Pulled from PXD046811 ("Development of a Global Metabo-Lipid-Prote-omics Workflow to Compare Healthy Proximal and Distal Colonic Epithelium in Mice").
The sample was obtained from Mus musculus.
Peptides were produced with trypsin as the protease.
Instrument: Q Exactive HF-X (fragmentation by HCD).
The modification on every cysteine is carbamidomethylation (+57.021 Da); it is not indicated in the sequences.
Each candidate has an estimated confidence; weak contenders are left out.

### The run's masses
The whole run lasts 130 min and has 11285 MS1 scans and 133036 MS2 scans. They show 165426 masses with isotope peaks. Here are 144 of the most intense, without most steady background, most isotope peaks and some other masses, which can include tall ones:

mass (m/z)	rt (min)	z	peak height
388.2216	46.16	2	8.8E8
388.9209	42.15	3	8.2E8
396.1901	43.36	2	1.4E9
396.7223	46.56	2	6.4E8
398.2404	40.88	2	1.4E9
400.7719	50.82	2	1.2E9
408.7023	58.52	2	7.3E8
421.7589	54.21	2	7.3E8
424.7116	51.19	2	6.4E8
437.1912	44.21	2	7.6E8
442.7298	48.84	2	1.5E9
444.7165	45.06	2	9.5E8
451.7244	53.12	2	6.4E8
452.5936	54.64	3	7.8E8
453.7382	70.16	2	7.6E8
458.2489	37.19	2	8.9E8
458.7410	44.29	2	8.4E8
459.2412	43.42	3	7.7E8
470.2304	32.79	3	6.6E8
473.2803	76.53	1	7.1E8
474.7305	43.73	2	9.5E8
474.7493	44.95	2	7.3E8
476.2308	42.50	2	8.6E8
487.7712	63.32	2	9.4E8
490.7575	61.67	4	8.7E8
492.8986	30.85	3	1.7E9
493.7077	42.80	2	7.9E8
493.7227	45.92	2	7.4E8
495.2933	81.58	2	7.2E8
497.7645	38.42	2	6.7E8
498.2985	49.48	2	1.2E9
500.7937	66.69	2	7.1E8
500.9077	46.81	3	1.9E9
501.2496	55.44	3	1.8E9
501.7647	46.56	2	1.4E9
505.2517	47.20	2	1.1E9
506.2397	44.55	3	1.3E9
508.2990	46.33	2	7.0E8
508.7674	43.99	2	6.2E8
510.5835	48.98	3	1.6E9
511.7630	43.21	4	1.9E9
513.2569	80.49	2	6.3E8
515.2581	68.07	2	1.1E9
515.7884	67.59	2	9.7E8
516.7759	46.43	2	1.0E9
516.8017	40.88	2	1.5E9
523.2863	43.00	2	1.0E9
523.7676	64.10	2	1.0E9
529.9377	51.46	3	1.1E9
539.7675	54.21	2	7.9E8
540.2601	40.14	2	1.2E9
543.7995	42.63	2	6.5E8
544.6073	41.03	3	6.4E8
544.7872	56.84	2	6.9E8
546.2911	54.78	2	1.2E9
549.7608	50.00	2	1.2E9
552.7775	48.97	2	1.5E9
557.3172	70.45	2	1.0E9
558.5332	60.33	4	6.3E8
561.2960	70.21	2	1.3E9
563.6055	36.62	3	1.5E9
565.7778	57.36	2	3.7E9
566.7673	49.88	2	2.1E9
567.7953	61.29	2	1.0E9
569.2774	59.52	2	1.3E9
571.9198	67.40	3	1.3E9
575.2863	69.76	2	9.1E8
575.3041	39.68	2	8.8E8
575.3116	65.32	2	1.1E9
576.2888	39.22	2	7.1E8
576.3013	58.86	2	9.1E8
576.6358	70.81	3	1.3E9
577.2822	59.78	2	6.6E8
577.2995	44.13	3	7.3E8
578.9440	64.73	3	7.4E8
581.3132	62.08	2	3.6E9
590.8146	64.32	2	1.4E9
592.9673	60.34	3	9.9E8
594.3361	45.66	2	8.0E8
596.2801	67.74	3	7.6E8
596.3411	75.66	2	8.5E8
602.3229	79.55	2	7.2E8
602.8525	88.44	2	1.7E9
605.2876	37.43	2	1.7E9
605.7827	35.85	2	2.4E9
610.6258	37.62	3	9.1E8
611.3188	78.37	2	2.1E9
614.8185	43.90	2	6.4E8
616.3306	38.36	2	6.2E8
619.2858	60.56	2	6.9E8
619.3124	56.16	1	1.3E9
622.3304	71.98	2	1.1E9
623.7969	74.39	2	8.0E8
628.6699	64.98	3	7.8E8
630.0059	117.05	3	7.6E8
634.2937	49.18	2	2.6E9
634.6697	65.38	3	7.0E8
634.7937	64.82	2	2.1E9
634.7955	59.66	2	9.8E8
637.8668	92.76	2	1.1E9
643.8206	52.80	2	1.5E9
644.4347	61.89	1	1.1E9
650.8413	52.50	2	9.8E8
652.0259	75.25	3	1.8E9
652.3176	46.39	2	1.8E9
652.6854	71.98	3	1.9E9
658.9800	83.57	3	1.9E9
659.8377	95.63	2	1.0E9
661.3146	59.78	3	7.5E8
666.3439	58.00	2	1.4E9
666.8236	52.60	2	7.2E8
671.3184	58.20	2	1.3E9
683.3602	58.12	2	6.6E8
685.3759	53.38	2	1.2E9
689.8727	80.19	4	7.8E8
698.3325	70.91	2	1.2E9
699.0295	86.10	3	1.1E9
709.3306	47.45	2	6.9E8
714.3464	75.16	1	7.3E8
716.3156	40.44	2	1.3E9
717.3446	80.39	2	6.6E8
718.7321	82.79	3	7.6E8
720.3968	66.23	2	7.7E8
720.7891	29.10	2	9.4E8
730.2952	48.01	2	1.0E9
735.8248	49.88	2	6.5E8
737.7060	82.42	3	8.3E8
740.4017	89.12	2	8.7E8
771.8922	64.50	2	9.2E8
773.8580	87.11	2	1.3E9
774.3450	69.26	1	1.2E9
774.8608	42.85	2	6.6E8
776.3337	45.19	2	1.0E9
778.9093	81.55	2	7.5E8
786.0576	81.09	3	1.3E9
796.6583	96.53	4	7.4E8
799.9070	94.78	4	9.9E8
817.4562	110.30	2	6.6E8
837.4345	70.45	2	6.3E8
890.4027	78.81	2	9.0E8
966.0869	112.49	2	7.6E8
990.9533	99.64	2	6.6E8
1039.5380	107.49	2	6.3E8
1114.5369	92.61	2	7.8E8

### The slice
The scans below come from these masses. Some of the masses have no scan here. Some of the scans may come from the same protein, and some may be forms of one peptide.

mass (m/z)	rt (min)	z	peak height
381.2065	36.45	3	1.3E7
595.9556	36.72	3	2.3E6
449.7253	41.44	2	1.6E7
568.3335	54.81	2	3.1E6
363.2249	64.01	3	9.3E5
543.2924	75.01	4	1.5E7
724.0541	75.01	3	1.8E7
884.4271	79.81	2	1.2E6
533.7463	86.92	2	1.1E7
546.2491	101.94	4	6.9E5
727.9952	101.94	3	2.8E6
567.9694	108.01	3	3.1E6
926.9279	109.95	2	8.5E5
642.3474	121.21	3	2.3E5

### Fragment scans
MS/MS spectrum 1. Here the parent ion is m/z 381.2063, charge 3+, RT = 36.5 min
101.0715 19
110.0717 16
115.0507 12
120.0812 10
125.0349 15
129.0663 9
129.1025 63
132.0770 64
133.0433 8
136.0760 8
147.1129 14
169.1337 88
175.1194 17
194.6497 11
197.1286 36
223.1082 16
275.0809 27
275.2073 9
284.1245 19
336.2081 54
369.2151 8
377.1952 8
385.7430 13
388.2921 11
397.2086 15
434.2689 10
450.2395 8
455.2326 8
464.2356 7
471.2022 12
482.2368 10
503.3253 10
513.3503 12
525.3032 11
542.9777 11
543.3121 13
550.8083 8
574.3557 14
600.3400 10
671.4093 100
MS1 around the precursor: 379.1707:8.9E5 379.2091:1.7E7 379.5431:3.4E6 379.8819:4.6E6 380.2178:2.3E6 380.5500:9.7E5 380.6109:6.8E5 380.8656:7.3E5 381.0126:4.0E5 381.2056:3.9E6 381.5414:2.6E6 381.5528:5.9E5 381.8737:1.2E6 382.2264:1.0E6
Proposed peptide: NCPVPADLKK, 0.99
Protein: Syncollin (Sycn, Q8VCK7)
Explained peaks: y1-H2O 129.1025, Imm-C(cam) 133.0433, y1 147.1129, y3 2+ 194.6497, b2 275.0809, y2 275.2073, PAD internal 284.1245, y6 2+ 336.2081, y7 2+ 385.7430, y3 388.2921, PADL internal 397.2086, y8 2+ 434.2689, b4 471.2022, PADLK internal 525.3032, y5 574.3557, y6 671.4093

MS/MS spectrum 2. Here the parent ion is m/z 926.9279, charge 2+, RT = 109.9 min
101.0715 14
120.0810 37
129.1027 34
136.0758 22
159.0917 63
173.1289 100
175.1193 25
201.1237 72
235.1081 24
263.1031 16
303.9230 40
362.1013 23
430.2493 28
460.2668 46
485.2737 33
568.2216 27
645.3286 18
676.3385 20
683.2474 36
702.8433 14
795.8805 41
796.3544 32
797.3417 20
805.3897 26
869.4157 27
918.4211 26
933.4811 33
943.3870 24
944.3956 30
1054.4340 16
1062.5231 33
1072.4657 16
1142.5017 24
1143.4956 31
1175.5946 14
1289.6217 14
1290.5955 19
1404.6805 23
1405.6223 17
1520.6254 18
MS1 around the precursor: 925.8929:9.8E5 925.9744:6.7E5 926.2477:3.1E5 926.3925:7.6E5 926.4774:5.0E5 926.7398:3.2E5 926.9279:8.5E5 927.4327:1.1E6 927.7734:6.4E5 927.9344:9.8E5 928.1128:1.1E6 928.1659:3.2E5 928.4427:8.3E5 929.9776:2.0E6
Proposed peptide: DFWDNLEKETDWVR, 0.99
Protein: Apolipoprotein A-I (Apoa1, Q00623)
Explained peaks: Imm-F 120.0810, Imm-W 159.0917, y1 175.1193, a2 235.1081, b2 263.1031, y3 460.2668, NLEK internal 485.2737, y10 2+ 645.3286, y5 676.3385, y11 2+ 702.8433, y12 2+ 795.8805, y6 805.3897, y13 2+ 869.4157, precursor-NH3 2+ 918.4211, y7 933.4811, y8 1062.5231, y11 1404.6805

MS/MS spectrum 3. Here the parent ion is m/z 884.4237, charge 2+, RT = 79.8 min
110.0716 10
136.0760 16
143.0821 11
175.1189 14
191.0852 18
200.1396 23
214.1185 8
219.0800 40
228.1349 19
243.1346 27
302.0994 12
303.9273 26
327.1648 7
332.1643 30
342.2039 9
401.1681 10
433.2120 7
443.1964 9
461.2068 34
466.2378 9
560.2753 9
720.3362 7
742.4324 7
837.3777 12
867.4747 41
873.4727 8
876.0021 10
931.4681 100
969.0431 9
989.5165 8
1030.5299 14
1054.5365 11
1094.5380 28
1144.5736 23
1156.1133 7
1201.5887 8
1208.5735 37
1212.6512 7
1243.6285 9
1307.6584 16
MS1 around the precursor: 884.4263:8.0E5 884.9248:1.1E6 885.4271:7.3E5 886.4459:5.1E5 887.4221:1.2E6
Proposed peptide: SMLEVNYPM(ox)ENGIVR, 0.99
Protein: Actin-related protein 2 (Actr2, P61161)
Explained peaks: Imm-Y 136.0760, y1 175.1189, a2 191.0852, VN internal 214.1185, b2 219.0800, LE internal 243.1346, b3 332.1643, LEV internal 342.2039, a4 433.2120, b4-H2O 443.1964, b4 461.2068, y8 2+ 466.2378, b5 560.2753, b7 837.3777, y8-CH4SO 867.4747, y8 931.4681, y9-CH4SO 1030.5299, y9 1094.5380, y10-CH4SO 1144.5736, y10 1208.5735

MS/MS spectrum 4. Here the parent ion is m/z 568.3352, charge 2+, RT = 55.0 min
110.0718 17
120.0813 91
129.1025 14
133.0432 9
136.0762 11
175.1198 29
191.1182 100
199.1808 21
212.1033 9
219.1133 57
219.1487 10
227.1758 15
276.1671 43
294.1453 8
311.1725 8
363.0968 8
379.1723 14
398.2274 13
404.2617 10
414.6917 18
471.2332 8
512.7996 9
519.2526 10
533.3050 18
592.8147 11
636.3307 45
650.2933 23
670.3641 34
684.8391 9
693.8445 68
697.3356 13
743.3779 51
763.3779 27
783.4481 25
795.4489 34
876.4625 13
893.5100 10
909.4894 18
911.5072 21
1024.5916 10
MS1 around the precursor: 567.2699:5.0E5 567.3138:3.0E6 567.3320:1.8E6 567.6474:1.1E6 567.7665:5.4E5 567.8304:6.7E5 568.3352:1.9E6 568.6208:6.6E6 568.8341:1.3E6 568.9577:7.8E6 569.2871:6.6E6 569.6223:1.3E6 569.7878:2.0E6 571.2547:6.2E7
Proposed peptide: ILNPNQAPLR, 0.90
Protein: AP-1 complex subunit gamma-like 2 (Ap1g2, O88512)
Explained peaks: y1 175.1198, a2 199.1808, b2 227.1758, y7 2+ 398.2274, y7 795.4489, y8 909.4894
Further peaks fit a co-eluting peptide: AFVDSCLQLHETKR, charge 3, m/z 568.62; its peaks: b2 219.1133, y3 404.2617, y4 533.3050, y5 670.3641, y6 783.4481, y7 911.5072, y8 1024.5916

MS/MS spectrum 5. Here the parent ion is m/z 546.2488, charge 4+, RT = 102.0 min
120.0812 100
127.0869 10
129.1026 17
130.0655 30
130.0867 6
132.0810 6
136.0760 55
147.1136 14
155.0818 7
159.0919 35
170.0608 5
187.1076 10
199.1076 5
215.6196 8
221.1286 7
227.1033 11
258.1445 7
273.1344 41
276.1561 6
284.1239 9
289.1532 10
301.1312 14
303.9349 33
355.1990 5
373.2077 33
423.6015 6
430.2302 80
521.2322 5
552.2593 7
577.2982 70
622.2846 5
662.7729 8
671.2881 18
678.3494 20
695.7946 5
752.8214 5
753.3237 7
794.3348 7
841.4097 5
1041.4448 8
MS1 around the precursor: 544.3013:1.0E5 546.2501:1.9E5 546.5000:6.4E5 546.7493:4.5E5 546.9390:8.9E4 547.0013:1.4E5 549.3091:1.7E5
Proposed peptide: NWDDMKHLWDYTFGPEK, 0.99
Protein: Actin-related protein 2 (Actr2, P61161)
Explained peaks: Imm-F 120.0812, GP-CO internal 127.0869, y1-H2O 129.1026, y1-NH3 130.0867, Imm-Y 136.0760, y1 147.1136, GP internal 155.0818, Imm-W 159.0919, y3 2+ 187.1076, PE-CO internal 199.1076, y4 2+ 215.6196, PE internal 227.1033, y2-H2O 258.1445, a2 273.1344, y2 276.1561, GPE internal 284.1239, y5 2+ 289.1532, b2 301.1312, y3-H2O 355.1990, y3 373.2077, y4 430.2302, HLWD internal 552.2593, y5 577.2982, b10-NH3 2+ 662.7729, b10 2+ 671.2881, y6 678.3494, b11 2+ 752.8214, b11 2+ iso1 753.3237, b12-H2O 2+ 794.3348, y7 841.4097

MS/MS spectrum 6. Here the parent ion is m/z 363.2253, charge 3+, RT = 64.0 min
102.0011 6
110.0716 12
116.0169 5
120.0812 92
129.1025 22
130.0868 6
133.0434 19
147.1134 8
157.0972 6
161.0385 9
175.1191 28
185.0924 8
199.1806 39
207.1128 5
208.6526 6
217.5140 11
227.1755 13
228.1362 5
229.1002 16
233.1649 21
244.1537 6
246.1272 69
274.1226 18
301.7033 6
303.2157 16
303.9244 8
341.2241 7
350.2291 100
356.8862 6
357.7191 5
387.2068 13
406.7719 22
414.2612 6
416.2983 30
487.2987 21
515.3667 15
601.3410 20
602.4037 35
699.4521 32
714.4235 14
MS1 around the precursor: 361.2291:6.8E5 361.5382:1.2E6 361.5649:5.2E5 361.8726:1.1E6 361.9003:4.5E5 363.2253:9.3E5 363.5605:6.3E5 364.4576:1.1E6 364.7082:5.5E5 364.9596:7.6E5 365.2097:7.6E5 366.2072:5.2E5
Proposed peptide: FLILNPSKR, 0.99
Protein: Serine/threonine-protein kinase MARK2 (Mark2, Q05512)
Explained peaks: Imm-F 120.0812, y1 175.1191, a2 233.1649, y4 2+ 244.1537, y2 303.2157, y6 2+ 357.7191, y7 2+ 414.2612, y4 487.2987, y5 601.3410, y6 714.4235

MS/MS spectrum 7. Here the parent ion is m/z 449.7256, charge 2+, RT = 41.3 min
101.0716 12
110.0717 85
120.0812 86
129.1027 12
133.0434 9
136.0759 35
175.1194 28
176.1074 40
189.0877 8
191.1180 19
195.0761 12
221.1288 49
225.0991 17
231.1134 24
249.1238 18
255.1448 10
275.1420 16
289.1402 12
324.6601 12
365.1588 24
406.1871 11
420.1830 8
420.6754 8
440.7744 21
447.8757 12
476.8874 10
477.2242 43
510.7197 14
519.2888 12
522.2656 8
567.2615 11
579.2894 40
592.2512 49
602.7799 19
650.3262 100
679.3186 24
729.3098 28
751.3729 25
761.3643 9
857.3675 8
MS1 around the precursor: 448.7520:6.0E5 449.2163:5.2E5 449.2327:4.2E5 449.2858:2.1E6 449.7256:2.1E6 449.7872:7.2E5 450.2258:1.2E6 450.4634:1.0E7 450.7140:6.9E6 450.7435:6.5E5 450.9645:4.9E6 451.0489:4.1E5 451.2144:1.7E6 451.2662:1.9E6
Proposed peptide: FTAGSYPR, 0.99
Protein: Syncollin (Sycn, Q8VCK7)
Explained peaks: Imm-F 120.0812, Imm-Y 136.0759, y1 175.1194, a2 221.1288, b2-H2O 231.1134, b2 249.1238, y2-NH3 255.1448, y4 522.2656, y5 579.2894, y6 650.3262, y7 751.3729

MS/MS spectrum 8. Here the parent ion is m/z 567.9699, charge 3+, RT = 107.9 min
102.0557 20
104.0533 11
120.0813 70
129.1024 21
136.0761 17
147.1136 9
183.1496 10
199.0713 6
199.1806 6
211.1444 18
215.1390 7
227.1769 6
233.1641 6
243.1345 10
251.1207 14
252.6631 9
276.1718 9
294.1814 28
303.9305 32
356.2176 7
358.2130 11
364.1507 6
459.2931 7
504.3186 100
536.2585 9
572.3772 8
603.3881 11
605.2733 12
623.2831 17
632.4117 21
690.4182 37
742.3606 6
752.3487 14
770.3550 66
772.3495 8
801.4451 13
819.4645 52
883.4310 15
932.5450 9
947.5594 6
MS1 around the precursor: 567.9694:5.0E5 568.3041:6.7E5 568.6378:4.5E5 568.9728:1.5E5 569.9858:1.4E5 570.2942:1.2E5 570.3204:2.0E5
Proposed peptide: KMFESFIESVPLFK, 0.99
Protein: cAMP-dependent protein kinase type II-alpha regulatory subunit (Prkar2a, P12367)
Explained peaks: Imm-E 102.0557, Imm-M 104.0533, Imm-F 120.0813, y1-H2O 129.1024, y1 147.1136, PL-CO internal 183.1496, PL internal 211.1444, IE-CO internal 215.1390, IE internal 243.1345, y4 2+ 252.6631, y2-H2O 276.1718, y2 294.1814, PLF internal 358.2130, FES internal 364.1507, y4 504.3186, b4 536.2585, y5 603.3881, b5-H2O 605.2733, b5 623.2831, y6 690.4182, a6 742.3606, b6-H2O 752.3487, b6 770.3550, y7-H2O 801.4451, y7 819.4645, b7 883.4310, y8 932.5450

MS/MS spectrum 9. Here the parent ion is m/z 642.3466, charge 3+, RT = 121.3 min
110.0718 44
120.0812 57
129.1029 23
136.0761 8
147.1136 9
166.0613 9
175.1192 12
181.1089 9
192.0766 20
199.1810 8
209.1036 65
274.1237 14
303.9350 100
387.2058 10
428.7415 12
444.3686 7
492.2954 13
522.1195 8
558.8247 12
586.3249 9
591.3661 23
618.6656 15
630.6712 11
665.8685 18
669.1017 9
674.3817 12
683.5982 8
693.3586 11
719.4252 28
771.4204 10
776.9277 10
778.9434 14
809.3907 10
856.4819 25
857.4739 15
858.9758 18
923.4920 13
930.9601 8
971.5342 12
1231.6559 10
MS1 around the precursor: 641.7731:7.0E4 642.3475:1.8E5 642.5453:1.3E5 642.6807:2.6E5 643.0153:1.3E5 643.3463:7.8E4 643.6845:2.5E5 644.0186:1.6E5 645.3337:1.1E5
Proposed peptide: AHCLLVDFLHQVGLFR, 0.99
Protein: Nuclear pore complex protein Nup133 (Nup133, Q8R0G9)
Explained peaks: Imm-H 110.0718, Imm-F 120.0812, y1 175.1192, a2 181.1089, b2 209.1036, CL internal 274.1237, CLL internal 387.2058, y7 2+ 428.7415, y4 492.2954, y9 2+ 558.8247, y5 591.3661, y15 3+ 618.6656, y11 2+ 665.8685, y6 719.4252, y13 2+ 778.9434, b7 809.3907, y7 856.4819, y14 2+ 858.9758, y10 1231.6559

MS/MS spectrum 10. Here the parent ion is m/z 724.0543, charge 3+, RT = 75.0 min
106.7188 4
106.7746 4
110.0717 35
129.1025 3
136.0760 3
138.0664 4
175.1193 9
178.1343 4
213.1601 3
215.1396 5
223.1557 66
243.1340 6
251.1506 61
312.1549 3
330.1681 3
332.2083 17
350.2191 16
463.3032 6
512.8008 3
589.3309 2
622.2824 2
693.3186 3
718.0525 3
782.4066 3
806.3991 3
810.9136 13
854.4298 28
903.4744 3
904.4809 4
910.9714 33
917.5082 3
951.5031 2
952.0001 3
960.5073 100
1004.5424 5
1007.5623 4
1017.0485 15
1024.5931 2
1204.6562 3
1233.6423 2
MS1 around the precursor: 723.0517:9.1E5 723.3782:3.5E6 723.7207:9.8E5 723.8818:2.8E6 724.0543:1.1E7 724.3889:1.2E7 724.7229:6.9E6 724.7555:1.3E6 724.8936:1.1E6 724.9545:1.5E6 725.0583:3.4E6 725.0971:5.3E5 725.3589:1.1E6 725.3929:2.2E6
Proposed peptide: HIVLSGGSTMYPGLPSRLER, 0.90
Protein: Actin-related protein 2 (Actr2, P61161)
Explained peaks: Imm-H 110.0717, Imm-Y 136.0760, y1 175.1193, IV internal 213.1601, a2 223.1557, b2 251.1506, b3-H2O 332.2083, b3 350.2191, b4 463.3032, y9 2+ 512.8008, precursor-H2O 3+ 718.0525, y14 2+ 782.4066, y15 2+ 810.9136, y16 2+ 854.4298, y17 2+ 910.9714, y18-H2O 2+ 951.5031, y18-NH3 2+ 952.0001, y18 2+ 960.5073, y9-NH3 1007.5623, y19 2+ 1017.0485, y9 1024.5931
Further peaks fit a co-eluting peptide: IESLSSQLSNLQK, charge 2, m/z 723.90; its peaks: b2 243.1340, b3 330.1681, y5 589.3309, y8 917.5082, y9 1004.5424, y11 1204.6562

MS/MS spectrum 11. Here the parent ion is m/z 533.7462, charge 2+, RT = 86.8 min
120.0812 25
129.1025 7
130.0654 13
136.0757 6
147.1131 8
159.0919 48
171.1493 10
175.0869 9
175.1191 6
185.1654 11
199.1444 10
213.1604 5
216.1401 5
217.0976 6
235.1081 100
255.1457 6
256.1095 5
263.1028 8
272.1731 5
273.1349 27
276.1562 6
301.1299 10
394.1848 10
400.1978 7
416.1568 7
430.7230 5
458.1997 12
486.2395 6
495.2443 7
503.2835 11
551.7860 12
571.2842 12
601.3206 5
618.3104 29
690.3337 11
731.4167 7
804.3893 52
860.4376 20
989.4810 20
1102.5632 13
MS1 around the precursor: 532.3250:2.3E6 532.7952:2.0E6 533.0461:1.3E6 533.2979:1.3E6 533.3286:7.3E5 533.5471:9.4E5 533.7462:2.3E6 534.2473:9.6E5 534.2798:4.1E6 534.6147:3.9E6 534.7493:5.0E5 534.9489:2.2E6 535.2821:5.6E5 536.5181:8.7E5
Compared with scan 2, the neutral mass is about 786.36 Da lighter. Shared peaks include scan 2's b2. Moved by the same mass: that scan's y7 to 147.1131 (y1 here), y8 to 276.1562 (y2 here), y11 to 618.3104 (y5 here).
Proposed peptide: DFWDNLEK, 0.99
Protein: Apolipoprotein A-I (Apoa1, Q00623)
Explained peaks: Imm-F 120.0812, y1-H2O 129.1025, y1 147.1131, Imm-W 159.0919, a2 235.1081, b2 263.1028, y2 276.1562, y6-NH3 2+ 394.1848, WDN internal 416.1568, y4 503.2835, y5 618.3104, y6 804.3893

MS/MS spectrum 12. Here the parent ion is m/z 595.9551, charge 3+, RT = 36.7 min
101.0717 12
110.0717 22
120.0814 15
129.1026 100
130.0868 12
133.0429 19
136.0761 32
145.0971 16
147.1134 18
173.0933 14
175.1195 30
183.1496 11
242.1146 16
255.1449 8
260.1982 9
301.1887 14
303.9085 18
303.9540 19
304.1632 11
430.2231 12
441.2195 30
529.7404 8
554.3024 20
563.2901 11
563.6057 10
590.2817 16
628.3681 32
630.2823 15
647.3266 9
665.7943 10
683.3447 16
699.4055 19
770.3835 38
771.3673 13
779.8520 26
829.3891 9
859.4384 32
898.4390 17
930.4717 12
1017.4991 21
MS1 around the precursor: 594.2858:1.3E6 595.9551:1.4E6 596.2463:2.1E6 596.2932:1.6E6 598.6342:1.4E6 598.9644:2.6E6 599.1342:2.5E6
Proposed peptide: KVLDANSCQSELHER, 0.99
Protein: Serine/threonine-protein kinase MARK2 (Mark2, Q05512)
Explained peaks: Imm-Q 101.0717, Imm-H 110.0717, Imm-C(cam) 133.0429, y1 175.1195, y2 304.1632, y3 441.2195, y8 2+ 529.7404, y4 554.3024, precursor-NH3 3+ 590.2817, y10 2+ 630.2823, y11 2+ 665.7943, y5 683.3447, y6 770.3835, y13 2+ 779.8520, y14 2+ 829.3891, y7 898.4390

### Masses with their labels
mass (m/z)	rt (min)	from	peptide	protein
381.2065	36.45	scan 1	NCPVPADLKK	Sycn
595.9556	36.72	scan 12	KVLDANSCQSELHER	Mark2
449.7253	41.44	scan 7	FTAGSYPR	Sycn
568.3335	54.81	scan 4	ILNPNQAPLR	Ap1g2
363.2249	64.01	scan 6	FLILNPSKR	Mark2
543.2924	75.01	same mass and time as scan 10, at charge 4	HIVLSGGSTMYPGLPSRLER	Actr2
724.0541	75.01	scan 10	HIVLSGGSTMYPGLPSRLER	Actr2
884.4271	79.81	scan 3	SMLEVNYPM(ox)ENGIVR	Actr2
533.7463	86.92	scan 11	DFWDNLEK	Apoa1
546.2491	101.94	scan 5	NWDDMKHLWDYTFGPEK	Actr2
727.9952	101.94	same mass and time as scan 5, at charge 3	NWDDMKHLWDYTFGPEK	Actr2
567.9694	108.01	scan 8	KMFESFIESVPLFK	Prkar2a
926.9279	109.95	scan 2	DFWDNLEKETDWVR	Apoa1
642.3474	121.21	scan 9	AHCLLVDFLHQVGLFR	Nup133

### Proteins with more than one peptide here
- Scans 1 and 7: 2 peptides of Syncollin (Sycn, Q8VCK7). These scans cover residues 22-31 and 103-110 of its 134 residues.
- Scans 2 and 11: 2 peptides of Apolipoprotein A-I (Apoa1, Q00623). These scans cover residues 93-106 of its 264 residues.
- Scans 3, 5 and 10: 3 peptides of Actin-related protein 2 (Actr2, P61161). These scans cover residues 66-97 and 300-319 of its 394 residues.
- Scans 6 and 12: 2 peptides of Serine/threonine-protein kinase MARK2 (Mark2, Q05512). These scans cover residues 284-292 and 704-718 of its 776 residues.